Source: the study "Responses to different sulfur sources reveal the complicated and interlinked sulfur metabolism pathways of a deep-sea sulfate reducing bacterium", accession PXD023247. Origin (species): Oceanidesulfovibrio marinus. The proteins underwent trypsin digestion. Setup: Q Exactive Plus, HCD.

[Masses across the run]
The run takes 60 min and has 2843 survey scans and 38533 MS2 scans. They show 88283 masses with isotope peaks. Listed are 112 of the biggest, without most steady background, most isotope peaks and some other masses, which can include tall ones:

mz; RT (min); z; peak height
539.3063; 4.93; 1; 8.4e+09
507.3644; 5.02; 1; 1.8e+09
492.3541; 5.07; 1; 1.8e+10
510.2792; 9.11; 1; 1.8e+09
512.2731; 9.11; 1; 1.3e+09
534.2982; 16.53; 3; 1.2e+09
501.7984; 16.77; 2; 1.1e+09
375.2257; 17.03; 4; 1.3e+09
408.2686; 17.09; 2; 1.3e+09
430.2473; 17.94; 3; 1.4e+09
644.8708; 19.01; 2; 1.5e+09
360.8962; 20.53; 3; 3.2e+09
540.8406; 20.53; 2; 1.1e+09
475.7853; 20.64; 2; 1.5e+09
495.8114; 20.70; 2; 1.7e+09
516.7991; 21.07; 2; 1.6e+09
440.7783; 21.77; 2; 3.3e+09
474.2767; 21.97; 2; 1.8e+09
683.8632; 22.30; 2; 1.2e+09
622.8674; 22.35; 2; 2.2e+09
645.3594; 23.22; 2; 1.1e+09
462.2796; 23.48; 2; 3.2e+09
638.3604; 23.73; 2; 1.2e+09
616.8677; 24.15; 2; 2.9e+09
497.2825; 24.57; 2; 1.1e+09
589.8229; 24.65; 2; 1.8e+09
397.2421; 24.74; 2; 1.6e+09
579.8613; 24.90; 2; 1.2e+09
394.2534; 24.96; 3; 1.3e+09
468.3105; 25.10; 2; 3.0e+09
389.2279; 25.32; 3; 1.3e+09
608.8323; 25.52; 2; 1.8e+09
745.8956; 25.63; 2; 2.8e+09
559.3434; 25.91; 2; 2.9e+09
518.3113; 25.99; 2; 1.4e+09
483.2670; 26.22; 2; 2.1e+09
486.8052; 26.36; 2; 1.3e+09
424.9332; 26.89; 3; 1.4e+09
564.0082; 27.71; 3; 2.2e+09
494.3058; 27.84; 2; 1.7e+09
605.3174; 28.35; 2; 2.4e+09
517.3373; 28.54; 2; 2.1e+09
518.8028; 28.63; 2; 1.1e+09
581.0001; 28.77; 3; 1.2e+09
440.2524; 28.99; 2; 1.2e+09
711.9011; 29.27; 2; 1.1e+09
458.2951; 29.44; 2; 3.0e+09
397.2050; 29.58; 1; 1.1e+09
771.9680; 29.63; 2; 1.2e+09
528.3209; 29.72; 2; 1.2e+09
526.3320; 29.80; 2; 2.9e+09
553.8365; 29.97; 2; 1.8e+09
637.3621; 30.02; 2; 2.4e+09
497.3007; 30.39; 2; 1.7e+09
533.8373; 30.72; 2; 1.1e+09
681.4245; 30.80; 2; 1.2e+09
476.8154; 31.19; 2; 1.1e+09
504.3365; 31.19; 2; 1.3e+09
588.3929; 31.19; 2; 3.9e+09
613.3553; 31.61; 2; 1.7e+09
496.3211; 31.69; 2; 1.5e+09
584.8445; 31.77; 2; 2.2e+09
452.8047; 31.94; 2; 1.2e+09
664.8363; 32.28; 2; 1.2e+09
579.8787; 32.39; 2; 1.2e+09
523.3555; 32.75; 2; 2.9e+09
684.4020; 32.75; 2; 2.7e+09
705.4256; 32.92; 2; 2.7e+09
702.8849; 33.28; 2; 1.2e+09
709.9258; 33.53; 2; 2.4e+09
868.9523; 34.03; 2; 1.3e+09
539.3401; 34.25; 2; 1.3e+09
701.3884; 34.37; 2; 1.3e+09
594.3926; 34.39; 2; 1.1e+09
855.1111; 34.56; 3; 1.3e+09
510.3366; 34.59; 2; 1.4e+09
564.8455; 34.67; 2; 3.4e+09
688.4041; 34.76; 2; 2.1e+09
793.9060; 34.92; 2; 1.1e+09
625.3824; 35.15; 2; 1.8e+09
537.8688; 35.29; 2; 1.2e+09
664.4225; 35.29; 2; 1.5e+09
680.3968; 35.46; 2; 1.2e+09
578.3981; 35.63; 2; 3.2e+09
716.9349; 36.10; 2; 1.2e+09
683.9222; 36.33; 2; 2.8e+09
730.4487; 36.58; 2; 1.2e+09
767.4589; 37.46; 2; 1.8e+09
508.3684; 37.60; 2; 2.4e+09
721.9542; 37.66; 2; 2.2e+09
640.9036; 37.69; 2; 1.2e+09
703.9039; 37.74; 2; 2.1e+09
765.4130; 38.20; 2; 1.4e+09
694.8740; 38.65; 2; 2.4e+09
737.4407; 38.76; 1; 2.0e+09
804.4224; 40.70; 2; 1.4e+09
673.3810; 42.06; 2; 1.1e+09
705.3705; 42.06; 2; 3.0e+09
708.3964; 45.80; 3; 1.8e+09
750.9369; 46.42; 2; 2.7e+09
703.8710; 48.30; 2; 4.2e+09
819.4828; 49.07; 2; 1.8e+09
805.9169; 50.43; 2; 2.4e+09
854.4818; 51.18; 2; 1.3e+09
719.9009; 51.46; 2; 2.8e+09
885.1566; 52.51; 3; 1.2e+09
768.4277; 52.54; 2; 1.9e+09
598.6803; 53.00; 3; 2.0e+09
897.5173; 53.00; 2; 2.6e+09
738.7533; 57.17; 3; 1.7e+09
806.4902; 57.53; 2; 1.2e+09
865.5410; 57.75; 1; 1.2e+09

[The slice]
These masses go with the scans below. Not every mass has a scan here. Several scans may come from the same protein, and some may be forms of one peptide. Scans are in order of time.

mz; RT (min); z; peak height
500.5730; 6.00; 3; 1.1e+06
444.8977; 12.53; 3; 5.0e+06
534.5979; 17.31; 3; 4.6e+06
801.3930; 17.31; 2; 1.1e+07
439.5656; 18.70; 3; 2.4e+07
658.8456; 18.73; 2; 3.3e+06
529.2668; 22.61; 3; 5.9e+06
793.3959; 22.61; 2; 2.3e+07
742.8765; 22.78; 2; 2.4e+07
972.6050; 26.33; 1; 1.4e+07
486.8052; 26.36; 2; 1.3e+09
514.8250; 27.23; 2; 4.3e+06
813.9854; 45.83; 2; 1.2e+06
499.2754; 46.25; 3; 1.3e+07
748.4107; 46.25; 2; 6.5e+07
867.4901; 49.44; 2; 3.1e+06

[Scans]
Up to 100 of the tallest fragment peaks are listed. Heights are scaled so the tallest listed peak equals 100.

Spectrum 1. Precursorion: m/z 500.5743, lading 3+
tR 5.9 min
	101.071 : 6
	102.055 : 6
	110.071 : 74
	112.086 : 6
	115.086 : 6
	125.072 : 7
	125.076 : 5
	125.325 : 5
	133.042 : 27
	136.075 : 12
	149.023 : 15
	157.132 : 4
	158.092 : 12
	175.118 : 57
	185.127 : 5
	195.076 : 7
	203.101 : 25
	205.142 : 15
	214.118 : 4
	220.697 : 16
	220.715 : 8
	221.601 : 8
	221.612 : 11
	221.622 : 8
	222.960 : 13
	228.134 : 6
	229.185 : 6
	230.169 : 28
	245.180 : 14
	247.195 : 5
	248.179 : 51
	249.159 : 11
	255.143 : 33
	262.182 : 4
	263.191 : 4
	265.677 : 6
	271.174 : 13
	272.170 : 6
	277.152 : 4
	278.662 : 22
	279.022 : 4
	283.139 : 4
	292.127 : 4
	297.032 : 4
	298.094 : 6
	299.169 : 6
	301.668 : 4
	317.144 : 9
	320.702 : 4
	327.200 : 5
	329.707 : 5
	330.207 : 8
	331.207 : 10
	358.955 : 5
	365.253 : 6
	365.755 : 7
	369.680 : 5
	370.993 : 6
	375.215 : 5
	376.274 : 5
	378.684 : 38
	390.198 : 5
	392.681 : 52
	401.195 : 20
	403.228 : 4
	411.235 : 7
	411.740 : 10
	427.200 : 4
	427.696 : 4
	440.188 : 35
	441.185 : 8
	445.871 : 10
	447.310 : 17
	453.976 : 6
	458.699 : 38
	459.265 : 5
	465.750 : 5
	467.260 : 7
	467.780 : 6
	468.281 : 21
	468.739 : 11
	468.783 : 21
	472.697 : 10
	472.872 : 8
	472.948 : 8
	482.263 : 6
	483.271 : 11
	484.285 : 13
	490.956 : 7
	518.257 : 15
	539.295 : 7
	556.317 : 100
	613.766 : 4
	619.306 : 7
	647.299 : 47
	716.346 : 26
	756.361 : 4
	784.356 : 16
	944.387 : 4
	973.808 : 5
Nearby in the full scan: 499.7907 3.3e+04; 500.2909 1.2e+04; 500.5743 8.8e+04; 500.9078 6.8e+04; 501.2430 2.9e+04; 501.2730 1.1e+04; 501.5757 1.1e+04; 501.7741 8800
Identified fragments:
- y1, 175.12
- y3, 331.21
- y4, 459.27
- y5, 556.32
- y5++, 278.66
- y6, 716.35
- b1, 390.20
- b2, 518.26
- b3, 647.30
- b4, 784.36
- b4++, 392.68
- b5, 944.39
- b5++, 472.70
- b8++, 613.77
- y1-NH3, 158.09
- y4-NH3++, 221.62
- y5-NH3, 539.30
- a3, 619.31
- a4, 756.36
- PQG internal, 283.14
- immonium Q, 101.07
- immonium E, 102.06
- immonium H, 110.07
- immonium R-NH3, 112.09
- immonium C(cam), 133.04
- cleaved tag, 230.17
Candidate peptides:
1) [+229.1629]-C[+57.0215]QEHC[+57.0215]PQGVR | firm, 99%
Source protein: 4Fe-4S dicluster domain-containing protein (E8L03_18765, A0ABX6NJR6)

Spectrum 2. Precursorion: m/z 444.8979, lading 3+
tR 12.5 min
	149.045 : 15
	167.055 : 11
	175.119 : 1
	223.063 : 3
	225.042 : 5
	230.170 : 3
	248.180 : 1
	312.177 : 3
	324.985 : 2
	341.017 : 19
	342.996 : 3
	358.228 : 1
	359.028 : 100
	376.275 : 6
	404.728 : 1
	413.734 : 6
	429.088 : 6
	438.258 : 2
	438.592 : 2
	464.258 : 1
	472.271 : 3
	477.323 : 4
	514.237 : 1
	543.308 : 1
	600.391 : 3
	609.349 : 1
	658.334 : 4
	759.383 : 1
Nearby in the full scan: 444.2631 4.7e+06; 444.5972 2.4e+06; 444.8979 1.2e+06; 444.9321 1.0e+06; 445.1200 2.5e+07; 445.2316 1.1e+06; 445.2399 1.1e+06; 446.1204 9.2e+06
Identified fragments:
- y1, 175.12
- y2, 312.18
- y4, 514.24
- cleaved tag, 230.17
Candidate peptides:
1) [+229.1629]-EVTM[+15.9949]ISDHR | good, 90%
Source protein: Thiol peroxidase (E8L03_05080, A0ABX6NCN0)

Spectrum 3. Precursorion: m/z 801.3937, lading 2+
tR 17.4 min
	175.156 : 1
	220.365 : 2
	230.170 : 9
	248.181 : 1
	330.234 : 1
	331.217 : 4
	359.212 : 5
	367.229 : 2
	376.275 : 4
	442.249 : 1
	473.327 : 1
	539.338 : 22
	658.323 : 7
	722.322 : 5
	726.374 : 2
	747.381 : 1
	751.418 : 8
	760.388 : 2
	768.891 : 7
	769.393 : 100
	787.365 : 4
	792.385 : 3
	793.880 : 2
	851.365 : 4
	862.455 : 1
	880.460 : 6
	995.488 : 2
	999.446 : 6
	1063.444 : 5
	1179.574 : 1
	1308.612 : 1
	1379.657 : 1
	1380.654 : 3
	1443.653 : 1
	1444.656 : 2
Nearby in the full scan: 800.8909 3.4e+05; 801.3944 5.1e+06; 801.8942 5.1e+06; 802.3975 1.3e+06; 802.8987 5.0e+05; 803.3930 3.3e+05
Identified fragments:
- y1, 376.28
- y2, 539.34
- y4, 751.42
- y5, 880.46
- y6, 995.49
- b1, 359.21
- b4, 722.32
- b5, 851.37
- b7, 1063.44
- y5-H2O, 862.46
- y8-CH4SO, 1179.57
- b2-CH4SO, 442.25
- b4-CH4SO, 658.32
- b5-CH4SO, 787.37
- b7-CH4SO, 999.45
- a1, 331.22
- precursor-CH4SO++, 769.39
- precursor-H2O++, 792.39
- cleaved tag, 230.17
Candidate peptides:
1) [+229.1629]-EM[+15.9949]TDEPDYK[+229.1629] | firm, 99%
Source protein: Thiol peroxidase (E8L03_05080, A0ABX6NCN0)

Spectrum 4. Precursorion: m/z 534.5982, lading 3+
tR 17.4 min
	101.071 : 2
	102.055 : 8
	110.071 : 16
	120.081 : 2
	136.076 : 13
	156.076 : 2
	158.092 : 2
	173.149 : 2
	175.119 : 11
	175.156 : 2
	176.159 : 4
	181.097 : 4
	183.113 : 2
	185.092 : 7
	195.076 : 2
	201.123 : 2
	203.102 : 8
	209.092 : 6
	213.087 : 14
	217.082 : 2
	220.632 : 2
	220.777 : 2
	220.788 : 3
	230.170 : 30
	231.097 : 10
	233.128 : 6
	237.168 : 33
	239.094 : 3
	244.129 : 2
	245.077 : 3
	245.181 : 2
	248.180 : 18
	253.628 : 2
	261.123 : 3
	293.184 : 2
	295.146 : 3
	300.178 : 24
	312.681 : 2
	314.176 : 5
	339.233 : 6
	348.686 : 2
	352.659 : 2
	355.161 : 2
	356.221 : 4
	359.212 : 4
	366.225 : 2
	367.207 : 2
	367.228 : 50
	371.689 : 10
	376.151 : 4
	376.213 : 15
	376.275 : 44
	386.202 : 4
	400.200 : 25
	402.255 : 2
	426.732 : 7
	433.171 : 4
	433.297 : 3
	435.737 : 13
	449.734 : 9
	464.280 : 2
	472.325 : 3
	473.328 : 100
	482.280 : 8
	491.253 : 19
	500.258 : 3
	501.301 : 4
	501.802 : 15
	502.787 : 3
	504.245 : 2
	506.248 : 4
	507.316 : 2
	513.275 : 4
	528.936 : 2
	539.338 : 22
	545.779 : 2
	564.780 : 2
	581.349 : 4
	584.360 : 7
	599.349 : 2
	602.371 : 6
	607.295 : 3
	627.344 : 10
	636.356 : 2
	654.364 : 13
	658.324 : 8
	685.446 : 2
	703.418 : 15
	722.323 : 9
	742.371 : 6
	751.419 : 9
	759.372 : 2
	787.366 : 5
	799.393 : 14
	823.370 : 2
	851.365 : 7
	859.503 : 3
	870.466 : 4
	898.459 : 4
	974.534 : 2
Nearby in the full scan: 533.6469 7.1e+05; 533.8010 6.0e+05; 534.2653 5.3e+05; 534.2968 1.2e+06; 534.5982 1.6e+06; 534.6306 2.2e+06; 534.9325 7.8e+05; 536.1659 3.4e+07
Same neutral mass as scan 3, at another charge and at about the same time. Shared peaks include scan 3's b1, b4, b5, y1, y2 and y4.
Identified fragments:
- y1, 376.28
- y2, 539.34
- y3, 654.36
- y4, 751.42
- y4++, 376.21
- b1, 359.21
- b2, 506.25
- b3, 607.30
- b4, 722.32
- b5, 851.37
- y3-H2O, 636.36
- y4-H2O++, 367.21
- b4-CH4SO, 658.32
- b5-CH4SO, 787.37
- a5, 823.37
- immonium E, 102.06
- immonium Y, 136.08
- cleaved tag, 230.17
Candidate peptides:
1) [+229.1629]-EM[+15.9949]TDEPDYK[+229.1629] | firm, 99%
Source protein: Thiol peroxidase (E8L03_05080, A0ABX6NCN0)

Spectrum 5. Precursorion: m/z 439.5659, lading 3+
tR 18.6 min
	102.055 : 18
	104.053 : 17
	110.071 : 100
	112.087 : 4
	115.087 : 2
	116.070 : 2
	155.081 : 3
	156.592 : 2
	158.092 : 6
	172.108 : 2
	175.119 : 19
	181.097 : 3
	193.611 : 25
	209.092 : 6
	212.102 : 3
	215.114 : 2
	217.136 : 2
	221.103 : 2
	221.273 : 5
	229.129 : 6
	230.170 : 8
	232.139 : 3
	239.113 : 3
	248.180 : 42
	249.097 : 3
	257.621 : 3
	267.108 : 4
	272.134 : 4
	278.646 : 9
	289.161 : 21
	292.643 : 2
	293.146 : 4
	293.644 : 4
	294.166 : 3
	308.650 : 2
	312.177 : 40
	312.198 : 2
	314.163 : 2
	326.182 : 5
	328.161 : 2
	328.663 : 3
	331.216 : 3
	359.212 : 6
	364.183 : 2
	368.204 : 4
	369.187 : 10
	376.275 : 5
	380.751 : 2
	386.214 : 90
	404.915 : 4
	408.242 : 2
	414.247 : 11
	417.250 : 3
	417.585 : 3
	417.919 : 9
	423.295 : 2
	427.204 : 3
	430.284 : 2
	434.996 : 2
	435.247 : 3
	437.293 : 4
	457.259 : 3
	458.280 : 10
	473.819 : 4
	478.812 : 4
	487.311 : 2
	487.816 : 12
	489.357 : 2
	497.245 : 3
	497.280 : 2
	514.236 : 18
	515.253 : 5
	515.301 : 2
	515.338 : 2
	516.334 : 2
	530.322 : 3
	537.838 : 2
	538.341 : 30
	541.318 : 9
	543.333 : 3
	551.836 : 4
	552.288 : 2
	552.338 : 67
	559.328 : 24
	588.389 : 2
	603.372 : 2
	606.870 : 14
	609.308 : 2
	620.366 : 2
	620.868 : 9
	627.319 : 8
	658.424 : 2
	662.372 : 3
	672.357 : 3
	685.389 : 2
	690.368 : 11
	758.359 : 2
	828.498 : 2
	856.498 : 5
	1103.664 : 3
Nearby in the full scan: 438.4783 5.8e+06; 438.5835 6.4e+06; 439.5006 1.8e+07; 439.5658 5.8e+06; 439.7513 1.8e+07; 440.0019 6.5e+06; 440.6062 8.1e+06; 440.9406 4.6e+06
Compared with scan 2, the neutral mass is about 16.00 Da lighter. The peaks in common include scan 2's y1, y2 and y4.
Identified fragments:
- y1, 175.12
- y2, 312.18
- y2++, 156.59
- y3, 427.20
- y4, 514.24
- y4++, 257.62
- y5, 627.32
- y5++, 314.16
- y6, 758.36
- b1, 359.21
- b2, 458.28
- b3, 559.33
- b4, 690.37
- y1-NH3, 158.09
- y2-H2O, 294.17
- y5-H2O, 609.31
- b3-H2O, 541.32
- b4-H2O, 672.36
- a1, 331.22
- a2, 430.28
- a4, 662.37
- immonium E, 102.06
- immonium M, 104.05
- immonium H, 110.07
- immonium R-NH3, 112.09
- cleaved tag, 230.17
Candidate peptides:
1) [+229.1629]-EVTMISDHR | firm, 99%
Source protein: Thiol peroxidase (E8L03_05080, A0ABX6NCN0)

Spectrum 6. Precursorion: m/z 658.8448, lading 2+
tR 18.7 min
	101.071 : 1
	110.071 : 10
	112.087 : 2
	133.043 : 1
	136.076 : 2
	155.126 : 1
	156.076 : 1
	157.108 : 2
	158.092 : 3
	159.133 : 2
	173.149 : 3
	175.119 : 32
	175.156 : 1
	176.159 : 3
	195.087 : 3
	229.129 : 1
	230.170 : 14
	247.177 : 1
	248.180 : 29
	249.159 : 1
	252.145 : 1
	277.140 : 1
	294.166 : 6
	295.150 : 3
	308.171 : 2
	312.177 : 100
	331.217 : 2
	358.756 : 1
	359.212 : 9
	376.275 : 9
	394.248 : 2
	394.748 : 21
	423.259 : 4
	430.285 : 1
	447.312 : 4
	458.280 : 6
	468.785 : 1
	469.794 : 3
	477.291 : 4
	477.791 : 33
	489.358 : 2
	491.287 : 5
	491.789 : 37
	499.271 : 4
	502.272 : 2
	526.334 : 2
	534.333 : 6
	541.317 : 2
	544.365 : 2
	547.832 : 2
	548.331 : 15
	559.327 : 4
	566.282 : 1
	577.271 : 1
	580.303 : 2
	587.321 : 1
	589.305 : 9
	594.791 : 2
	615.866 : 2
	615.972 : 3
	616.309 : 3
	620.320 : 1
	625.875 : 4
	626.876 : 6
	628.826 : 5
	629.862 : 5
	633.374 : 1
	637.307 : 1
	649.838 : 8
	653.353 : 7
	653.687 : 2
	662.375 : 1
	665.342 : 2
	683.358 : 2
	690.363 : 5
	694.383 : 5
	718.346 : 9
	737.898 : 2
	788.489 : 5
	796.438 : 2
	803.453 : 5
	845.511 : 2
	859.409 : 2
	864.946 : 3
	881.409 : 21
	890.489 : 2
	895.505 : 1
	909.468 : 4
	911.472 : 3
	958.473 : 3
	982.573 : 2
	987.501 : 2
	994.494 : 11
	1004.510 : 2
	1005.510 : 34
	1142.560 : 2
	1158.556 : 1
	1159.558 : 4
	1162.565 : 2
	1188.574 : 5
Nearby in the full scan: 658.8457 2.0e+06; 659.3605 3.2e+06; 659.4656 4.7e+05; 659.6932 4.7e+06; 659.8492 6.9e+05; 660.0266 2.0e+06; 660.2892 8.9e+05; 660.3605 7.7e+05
The same neutral mass as scan 5, at another charge and at about the same time. The peaks in common include that scan's b1, b2, b3, b4, y1 and y2.
Identified fragments:
- y1, 175.12
- y2, 312.18
- y7, 859.41
- y8, 958.47
- b1, 359.21
- b2, 458.28
- b3, 559.33
- b4, 690.36
- b5, 803.45
- b6, 890.49
- b7, 1005.51
- b8, 1142.56
- y1-H2O, 157.11
- y1-NH3, 158.09
- y2-H2O, 294.17
- y2-NH3, 295.15
- b3-H2O, 541.32
- b7-H2O, 987.50
- a1, 331.22
- a2, 430.29
- a4, 662.38
- precursor-H2O++, 649.84
- immonium H, 110.07
- immonium R-NH3, 112.09
- cleaved tag, 230.17
Candidate peptides:
1) [+229.1629]-EVTMISDHR | firm, 99%
Source protein: Thiol peroxidase (E8L03_05080, A0ABX6NCN0)

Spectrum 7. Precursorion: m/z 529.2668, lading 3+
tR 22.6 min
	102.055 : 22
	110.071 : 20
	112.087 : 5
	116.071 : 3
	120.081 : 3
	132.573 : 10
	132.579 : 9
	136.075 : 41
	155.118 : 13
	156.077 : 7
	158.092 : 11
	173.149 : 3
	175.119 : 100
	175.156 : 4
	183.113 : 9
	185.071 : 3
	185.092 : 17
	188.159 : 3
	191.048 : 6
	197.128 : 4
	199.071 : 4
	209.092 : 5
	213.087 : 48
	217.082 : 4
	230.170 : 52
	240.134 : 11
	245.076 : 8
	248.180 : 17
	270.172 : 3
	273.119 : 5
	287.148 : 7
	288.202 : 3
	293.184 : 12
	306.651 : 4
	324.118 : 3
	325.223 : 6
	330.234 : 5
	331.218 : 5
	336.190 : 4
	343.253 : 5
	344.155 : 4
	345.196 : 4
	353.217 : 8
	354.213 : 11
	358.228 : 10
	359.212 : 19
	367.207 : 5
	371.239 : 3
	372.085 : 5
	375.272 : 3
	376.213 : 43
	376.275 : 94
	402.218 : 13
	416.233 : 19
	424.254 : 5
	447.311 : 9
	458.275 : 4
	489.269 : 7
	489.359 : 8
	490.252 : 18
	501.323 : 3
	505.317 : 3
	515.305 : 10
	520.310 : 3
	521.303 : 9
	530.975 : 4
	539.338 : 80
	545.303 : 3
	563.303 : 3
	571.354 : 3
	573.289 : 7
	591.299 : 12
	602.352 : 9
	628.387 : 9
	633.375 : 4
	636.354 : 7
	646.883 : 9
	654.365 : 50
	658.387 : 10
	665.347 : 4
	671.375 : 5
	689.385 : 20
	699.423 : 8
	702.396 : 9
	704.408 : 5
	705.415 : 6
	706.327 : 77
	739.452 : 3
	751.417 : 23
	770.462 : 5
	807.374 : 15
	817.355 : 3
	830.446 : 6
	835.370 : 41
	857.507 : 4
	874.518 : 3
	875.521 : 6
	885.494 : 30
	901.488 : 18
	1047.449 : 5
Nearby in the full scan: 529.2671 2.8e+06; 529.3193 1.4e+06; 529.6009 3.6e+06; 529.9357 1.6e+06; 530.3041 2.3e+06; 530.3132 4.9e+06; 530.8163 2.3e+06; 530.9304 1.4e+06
Relative to scan 4, the neutral mass is about 15.99 Da lighter. Recurring here: scan 4's b1, y1, y2, y3, y4 and y4++. Shifted by that mass: that scan's b2 to 490.25, b3 to 591.30, b4 to 706.33, b5 to 835.37.
Identified fragments:
- y1, 376.28
- y2, 539.34
- y2++, 270.17
- y3, 654.37
- y4, 751.42
- y4++, 376.21
- b1, 359.21
- b2, 490.25
- b3, 591.30
- b4, 706.33
- b5, 835.37
- b7, 1047.45
- y3-H2O, 636.35
- y4-H2O++, 367.21
- b3-H2O, 573.29
- b5-H2O, 817.36
- a1, 331.22
- a3, 563.30
- a5, 807.37
- PD-CO internal, 185.09
- TD-H2O internal, 199.07
- PD internal, 213.09
- TD internal, 217.08
- DE internal, 245.08
- immonium E, 102.06
- immonium Y, 136.08
- cleaved tag, 230.17
Candidate peptides:
1) [+229.1629]-EMTDEPDYK[+229.1629] | firm, 99%
Source protein: Thiol peroxidase (E8L03_05080, A0ABX6NCN0)

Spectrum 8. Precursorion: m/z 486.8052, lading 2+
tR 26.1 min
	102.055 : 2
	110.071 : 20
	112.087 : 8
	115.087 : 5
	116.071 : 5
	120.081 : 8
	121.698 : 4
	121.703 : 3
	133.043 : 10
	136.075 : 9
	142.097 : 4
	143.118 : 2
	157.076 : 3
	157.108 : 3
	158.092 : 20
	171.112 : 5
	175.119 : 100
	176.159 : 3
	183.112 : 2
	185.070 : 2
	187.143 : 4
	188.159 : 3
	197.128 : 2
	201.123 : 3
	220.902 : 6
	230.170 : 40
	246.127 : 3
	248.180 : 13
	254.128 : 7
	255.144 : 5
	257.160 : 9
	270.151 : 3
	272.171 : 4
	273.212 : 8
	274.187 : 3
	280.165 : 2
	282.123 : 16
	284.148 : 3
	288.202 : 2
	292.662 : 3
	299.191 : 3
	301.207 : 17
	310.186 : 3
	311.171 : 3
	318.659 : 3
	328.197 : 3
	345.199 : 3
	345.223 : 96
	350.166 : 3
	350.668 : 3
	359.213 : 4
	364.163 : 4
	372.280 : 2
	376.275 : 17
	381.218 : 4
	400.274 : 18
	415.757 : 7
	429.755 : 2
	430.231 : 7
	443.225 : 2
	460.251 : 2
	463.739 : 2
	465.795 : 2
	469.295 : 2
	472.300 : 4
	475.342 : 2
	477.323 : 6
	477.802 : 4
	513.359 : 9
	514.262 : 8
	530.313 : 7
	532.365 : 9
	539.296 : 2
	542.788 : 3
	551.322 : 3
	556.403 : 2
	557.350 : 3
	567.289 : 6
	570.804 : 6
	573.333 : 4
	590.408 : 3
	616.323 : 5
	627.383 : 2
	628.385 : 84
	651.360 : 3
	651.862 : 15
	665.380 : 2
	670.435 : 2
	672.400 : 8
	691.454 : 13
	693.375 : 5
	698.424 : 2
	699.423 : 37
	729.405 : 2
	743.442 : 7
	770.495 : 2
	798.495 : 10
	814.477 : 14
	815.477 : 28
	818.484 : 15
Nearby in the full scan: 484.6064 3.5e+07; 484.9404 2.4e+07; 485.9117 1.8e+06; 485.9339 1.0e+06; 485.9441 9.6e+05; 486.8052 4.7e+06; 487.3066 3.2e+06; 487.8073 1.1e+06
Identified fragments:
- y1, 175.12
- y2, 274.19
- y3, 345.22
- y4, 460.25
- y5, 573.33
- y6, 672.40
- b1, 301.21
- b2, 400.27
- b3, 513.36
- b4, 628.39
- b5, 699.42
- b6, 798.50
- y1-H2O, 157.11
- y1-NH3, 158.09
- y2-NH3, 257.16
- y3-NH3, 328.20
- y4-NH3, 443.23
- a1, 273.21
- a2, 372.28
- a6, 770.50
- precursor-H2O++, 477.80
- AV-CO internal, 143.12
- AV internal, 171.11
- immonium R-NH3, 112.09
- cleaved tag, 230.17
Candidate peptides:
1) [+229.1629]-AVLDAVR | firm, 99%
Source protein: Thiol peroxidase (E8L03_05080, A0ABX6NCN0)

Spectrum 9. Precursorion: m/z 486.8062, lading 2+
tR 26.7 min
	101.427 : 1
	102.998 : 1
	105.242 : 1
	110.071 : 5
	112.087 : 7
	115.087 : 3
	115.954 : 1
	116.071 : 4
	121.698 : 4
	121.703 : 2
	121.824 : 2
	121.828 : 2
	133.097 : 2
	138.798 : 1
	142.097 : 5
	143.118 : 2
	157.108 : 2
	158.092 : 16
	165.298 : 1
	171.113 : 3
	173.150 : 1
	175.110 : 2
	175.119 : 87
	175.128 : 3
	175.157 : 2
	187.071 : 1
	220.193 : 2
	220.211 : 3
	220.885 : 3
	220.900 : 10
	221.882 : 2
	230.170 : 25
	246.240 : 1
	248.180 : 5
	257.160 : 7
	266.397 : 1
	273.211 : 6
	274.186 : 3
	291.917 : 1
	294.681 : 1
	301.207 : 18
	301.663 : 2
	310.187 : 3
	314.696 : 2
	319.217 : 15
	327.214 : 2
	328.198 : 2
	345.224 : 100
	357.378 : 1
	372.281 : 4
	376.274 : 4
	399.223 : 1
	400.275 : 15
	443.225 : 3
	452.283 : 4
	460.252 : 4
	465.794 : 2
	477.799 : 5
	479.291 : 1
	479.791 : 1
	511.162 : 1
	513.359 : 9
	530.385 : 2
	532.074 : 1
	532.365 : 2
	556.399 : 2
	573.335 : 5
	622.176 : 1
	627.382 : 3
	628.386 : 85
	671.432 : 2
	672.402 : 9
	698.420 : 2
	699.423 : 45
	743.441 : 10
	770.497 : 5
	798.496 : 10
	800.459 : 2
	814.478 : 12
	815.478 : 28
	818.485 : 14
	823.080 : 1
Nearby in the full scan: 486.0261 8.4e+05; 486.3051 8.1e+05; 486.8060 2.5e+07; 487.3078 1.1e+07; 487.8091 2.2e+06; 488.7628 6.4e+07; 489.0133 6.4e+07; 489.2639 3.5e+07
The same precursor as scan 8. The peaks in common include that scan's b5, b6, y1, y2, y3, y4, y5 and y6.
Identified fragments:
- y1, 175.12
- y2, 274.19
- y3, 345.22
- y4, 460.25
- y5, 573.34
- y6, 672.40
- b1, 301.21
- b2, 400.28
- b3, 513.36
- b4, 628.39
- b5, 699.42
- b6, 798.50
- y1-H2O, 157.11
- y1-NH3, 158.09
- y2-NH3, 257.16
- y3-H2O, 327.21
- y3-NH3, 328.20
- y4-NH3, 443.23
- a1, 273.21
- a2, 372.28
- a5, 671.43
- a6, 770.50
- precursor-H2O++, 477.80
- AV-CO internal, 143.12
- AV internal, 171.11
- DA internal, 187.07
- VLDA internal, 399.22
- immonium R-NH3, 112.09
- cleaved tag, 230.17
Candidate peptides:
1) [+229.1629]-AVLDAVR | firm, 99%
Source protein: Thiol peroxidase (E8L03_05080, A0ABX6NCN0)

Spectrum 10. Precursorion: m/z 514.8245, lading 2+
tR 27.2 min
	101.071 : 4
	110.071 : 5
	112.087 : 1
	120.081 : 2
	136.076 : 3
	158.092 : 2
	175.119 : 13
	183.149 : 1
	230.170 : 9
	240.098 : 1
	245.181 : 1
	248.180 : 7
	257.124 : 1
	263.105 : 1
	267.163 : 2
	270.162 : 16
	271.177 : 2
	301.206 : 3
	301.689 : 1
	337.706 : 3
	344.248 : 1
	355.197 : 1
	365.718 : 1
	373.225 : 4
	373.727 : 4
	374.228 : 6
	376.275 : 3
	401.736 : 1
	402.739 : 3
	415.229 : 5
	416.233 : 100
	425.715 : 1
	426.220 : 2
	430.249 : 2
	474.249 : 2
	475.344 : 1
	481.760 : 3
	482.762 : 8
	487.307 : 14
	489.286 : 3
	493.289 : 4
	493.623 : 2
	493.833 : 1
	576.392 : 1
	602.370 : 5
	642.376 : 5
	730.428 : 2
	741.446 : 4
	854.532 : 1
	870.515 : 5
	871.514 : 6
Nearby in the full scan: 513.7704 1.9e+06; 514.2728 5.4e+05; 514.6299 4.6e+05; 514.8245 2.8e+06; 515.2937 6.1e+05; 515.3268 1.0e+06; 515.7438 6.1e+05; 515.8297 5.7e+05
Identified fragments:
- y1, 175.12
- b6, 642.38
- b7, 741.45
- b8, 854.53
- y1-NH3, 158.09
- y2-NH3, 271.18
- immonium R-NH3, 112.09
- cleaved tag, 230.17
Candidate peptides:
1) [+229.1629]-GGAGLGVLR | good, 90%
Source protein: 4Fe-4S dicluster domain-containing protein (E8L03_18765, A0ABX6NJR6)

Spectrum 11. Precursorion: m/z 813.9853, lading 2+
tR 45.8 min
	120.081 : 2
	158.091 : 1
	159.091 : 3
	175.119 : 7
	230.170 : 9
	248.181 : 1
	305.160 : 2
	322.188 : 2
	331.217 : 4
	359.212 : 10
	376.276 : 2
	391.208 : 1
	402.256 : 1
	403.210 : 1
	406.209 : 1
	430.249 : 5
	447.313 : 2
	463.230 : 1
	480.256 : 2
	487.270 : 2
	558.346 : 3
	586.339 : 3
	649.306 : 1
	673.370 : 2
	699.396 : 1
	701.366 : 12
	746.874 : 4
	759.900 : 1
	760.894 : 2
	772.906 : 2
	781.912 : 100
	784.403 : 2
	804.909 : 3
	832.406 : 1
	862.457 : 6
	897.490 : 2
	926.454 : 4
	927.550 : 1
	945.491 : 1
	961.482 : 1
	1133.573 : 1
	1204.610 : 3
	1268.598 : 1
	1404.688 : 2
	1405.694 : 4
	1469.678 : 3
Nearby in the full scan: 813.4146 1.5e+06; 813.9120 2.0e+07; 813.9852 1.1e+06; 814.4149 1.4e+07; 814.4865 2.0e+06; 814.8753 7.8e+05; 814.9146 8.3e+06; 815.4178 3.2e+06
Identified fragments:
- y1, 376.28
- b7, 926.45
- immonium F, 120.08
- cleaved tag, 230.17
Candidate peptides:
1) [+229.1629]-SFGNAYGVLIK[+229.1629] | tentative, 40%
Source protein: Thiol peroxidase (E8L03_05080, A0ABX6NCN0), if the peptide is right

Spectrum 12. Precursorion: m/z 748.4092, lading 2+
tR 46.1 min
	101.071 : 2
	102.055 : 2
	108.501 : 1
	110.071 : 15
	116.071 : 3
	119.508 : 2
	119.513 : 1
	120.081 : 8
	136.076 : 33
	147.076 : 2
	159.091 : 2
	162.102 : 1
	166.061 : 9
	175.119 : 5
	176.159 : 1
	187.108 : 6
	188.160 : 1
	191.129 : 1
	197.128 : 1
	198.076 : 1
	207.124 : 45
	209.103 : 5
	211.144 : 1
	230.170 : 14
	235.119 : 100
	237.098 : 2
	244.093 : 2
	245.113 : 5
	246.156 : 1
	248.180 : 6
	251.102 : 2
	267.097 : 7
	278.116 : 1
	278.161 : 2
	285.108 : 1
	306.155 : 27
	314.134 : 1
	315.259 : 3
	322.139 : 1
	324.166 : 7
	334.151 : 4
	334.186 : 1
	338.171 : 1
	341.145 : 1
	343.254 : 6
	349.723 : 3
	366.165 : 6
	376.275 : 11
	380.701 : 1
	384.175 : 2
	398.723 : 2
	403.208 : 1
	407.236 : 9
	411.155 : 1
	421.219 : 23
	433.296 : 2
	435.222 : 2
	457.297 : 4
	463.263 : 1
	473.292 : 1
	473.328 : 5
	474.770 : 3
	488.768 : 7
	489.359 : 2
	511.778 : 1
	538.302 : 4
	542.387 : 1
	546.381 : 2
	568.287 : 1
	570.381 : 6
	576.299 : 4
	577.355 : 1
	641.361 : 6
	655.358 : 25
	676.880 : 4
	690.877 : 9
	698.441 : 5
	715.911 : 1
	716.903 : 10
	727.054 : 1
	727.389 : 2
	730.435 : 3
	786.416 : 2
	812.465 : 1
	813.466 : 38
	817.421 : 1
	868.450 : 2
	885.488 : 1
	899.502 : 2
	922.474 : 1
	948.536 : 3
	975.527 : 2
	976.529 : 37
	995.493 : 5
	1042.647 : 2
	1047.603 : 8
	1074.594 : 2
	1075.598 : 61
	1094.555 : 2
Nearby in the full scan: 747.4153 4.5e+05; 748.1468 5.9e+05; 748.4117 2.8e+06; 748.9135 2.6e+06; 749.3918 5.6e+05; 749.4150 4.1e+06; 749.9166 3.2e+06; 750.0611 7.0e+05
Identified fragments:
- y1, 116.07
- y2, 187.11
- y3, 324.17
- y4, 421.22
- b1, 343.25
- b2, 457.30
- b3, 570.38
- b4, 698.44
- b5, 813.47
- b6, 976.53
- b7, 1075.60
- b9++, 655.36
- b10++, 690.88
- y3-H2O, 306.16
- y4-H2O, 403.21
- a1, 315.26
- a3, 542.39
- a6, 948.54
- a7, 1047.60
- VP internal, 197.13
- PH-CO internal, 207.12
- HA internal, 209.10
- PH internal, 235.12
- QD internal, 244.09
- VPH internal, 334.19
- immonium Q, 101.07
- immonium H, 110.07
- immonium Y, 136.08
- cleaved tag, 230.17
Candidate peptides:
1) [+229.1629]-LNLQDYVPHAP | firm, 99%
Source protein: Uncharacterized protein (E8L03_00545, A0ABX6ND53)

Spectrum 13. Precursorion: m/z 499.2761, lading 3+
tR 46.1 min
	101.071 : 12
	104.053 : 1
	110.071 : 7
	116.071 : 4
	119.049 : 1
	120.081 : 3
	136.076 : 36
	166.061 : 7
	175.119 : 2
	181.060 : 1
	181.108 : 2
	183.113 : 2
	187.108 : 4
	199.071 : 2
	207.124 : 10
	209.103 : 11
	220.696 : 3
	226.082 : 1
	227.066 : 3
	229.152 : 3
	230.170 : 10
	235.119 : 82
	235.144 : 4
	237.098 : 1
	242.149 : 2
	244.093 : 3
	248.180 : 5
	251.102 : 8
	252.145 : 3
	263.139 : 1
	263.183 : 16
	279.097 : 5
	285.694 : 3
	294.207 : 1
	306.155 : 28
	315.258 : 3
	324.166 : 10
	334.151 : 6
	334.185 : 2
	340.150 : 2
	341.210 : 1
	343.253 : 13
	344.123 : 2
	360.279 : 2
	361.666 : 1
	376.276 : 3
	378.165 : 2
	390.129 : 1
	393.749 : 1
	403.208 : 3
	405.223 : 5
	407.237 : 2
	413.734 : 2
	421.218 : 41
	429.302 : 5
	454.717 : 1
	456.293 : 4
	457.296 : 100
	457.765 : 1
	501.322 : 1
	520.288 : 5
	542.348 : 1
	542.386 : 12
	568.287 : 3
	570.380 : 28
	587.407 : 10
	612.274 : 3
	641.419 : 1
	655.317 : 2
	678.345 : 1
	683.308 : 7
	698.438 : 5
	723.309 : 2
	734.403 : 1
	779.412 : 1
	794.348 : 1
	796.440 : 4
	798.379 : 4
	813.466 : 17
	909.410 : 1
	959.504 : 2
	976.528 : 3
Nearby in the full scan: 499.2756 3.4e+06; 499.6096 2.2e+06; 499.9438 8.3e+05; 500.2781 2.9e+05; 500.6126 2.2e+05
Same neutral mass as scan 12, in a different charge state and at about the same time. Shared peaks include that scan's b3, b4, b5, b6, y1, y2, y3 and y4.
Identified fragments:
- y1, 116.07
- y2, 187.11
- y3, 324.17
- y4, 421.22
- y5, 520.29
- y7, 798.38
- b1, 343.25
- b2, 457.30
- b3, 570.38
- b4, 698.44
- b5, 813.47
- b6, 976.53
- y3-H2O, 306.16
- y4-H2O, 403.21
- y8-NH3, 909.41
- y8-H2O++, 454.72
- b5-NH3, 796.44
- b6-NH3, 959.50
- a1, 315.26
- a2, 429.30
- a3, 542.39
- HA-CO internal, 181.11
- PH-CO internal, 207.12
- HA internal, 209.10
- PH internal, 235.12
- YV-CO internal, 235.14
- LQ internal, 242.15
- QD internal, 244.09
- DY-CO internal, 251.10
- YV internal, 263.14
- DY internal, 279.10
- VPH internal, 334.19
- DYV internal, 378.17
- VPHA internal, 405.22
- immonium Q, 101.07
- immonium H, 110.07
- immonium Y, 136.08
- cleaved tag, 230.17
Candidate peptides:
1) [+229.1629]-LNLQDYVPHAP | firm, 99%
Source protein: Uncharacterized protein (E8L03_00545, A0ABX6ND53)

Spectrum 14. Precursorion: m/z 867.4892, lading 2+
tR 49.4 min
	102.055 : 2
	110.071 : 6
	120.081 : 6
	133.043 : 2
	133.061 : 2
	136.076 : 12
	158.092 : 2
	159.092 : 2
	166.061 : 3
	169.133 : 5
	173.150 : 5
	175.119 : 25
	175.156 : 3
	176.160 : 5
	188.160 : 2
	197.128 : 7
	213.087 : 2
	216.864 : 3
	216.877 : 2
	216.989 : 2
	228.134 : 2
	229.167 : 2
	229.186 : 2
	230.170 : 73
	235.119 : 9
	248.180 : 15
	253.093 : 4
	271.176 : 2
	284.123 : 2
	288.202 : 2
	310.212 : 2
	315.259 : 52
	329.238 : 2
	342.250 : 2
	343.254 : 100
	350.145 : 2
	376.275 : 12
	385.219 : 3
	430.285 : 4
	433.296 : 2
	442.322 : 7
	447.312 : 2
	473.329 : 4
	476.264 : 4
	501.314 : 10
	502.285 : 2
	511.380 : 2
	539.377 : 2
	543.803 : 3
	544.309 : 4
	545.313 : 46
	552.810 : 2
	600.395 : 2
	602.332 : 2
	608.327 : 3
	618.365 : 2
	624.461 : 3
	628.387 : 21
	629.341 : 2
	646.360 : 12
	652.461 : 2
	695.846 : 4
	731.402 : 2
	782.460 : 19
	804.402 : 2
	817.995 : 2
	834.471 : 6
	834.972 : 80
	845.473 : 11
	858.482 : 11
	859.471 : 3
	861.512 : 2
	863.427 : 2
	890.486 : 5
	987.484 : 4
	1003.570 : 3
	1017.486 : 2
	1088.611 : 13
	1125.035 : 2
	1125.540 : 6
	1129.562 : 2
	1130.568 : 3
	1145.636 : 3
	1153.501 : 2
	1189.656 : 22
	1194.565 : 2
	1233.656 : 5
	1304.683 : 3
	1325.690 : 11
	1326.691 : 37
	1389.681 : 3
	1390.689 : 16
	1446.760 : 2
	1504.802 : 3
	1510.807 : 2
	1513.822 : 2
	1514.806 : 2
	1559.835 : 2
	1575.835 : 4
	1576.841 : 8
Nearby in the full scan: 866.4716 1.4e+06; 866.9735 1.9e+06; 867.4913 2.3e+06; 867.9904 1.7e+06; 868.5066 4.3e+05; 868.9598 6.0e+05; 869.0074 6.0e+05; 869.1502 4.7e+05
Identified fragments:
- y1, 175.12
- y2, 288.20
- y4, 501.31
- y6, 731.40
- y9, 1088.61
- y10, 1189.66
- y11, 1304.68
- b1, 343.25
- b2, 430.29
- b3, 545.31
- b4, 646.36
- b6, 890.49
- b7, 1003.57
- b9, 1233.66
- b11, 1446.76
- y1-NH3, 158.09
- y2-NH3, 271.18
- y3-NH3, 385.22
- a1, 315.26
- a4, 618.37
- precursor-H2O++, 858.48
- immonium E, 102.06
- immonium F, 120.08
- cleaved tag, 230.17
Candidate peptides:
1) [+229.1629]-LSDTPFLTEVNIR | firm, 99%
Source protein: Uncharacterized protein (E8L03_00545, A0ABX6ND53)

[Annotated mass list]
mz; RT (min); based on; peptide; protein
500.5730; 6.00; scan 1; [+229.1629]-C[+57.0215]QEHC[+57.0215]PQGVR; 4Fe-4S dicluster domain-containing protein (A0ABX6NJR6)
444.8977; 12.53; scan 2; [+229.1629]-EVTM[+15.9949]ISDHR; Thiol peroxidase (A0ABX6NCN0)
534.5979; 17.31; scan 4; [+229.1629]-EM[+15.9949]TDEPDYK[+229.1629]; Thiol peroxidase (A0ABX6NCN0)
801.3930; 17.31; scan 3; [+229.1629]-EM[+15.9949]TDEPDYK[+229.1629]; Thiol peroxidase (A0ABX6NCN0)
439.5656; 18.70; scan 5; [+229.1629]-EVTMISDHR; Thiol peroxidase (A0ABX6NCN0)
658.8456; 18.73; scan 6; [+229.1629]-EVTMISDHR; Thiol peroxidase (A0ABX6NCN0)
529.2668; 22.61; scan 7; [+229.1629]-EMTDEPDYK[+229.1629]; Thiol peroxidase (A0ABX6NCN0)
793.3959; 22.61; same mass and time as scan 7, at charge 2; [+229.1629]-EMTDEPDYK[+229.1629]; Thiol peroxidase (A0ABX6NCN0)
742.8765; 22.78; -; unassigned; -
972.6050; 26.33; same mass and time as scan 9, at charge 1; [+229.1629]-AVLDAVR; Thiol peroxidase (A0ABX6NCN0)
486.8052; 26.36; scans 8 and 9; [+229.1629]-AVLDAVR; Thiol peroxidase (A0ABX6NCN0)
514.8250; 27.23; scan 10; [+229.1629]-GGAGLGVLR; 4Fe-4S dicluster domain-containing protein (A0ABX6NJR6)
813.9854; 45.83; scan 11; [+229.1629]-SFGNAYGVLIK[+229.1629] (only a guess); Thiol peroxidase (A0ABX6NCN0), if the peptide is right
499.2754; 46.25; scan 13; [+229.1629]-LNLQDYVPHAP; Uncharacterized protein (A0ABX6ND53)
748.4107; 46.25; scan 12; [+229.1629]-LNLQDYVPHAP; Uncharacterized protein (A0ABX6ND53)
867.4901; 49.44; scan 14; [+229.1629]-LSDTPFLTEVNIR; Uncharacterized protein (A0ABX6ND53)

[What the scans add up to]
- Scans 1 and 10: 2 peptides of 4Fe-4S dicluster domain-containing protein (E8L03_18765, A0ABX6NJR6). These scans cover residues 53-61 and 546-555 of its 591 residues.
- Scans 2, 3, 4, 5, 6, 7, 8 and 9: 3 peptides of Thiol peroxidase (E8L03_05080, A0ABX6NCN0). These scans cover residues 106-114 and 153-168 of its 171 residues. Scan 11 may belong here too.
- Scans 12, 13 and 14: 2 peptides of Uncharacterized protein (E8L03_00545, A0ABX6ND53). These scans cover residues 67-79 and 208-218 of its 218 residues.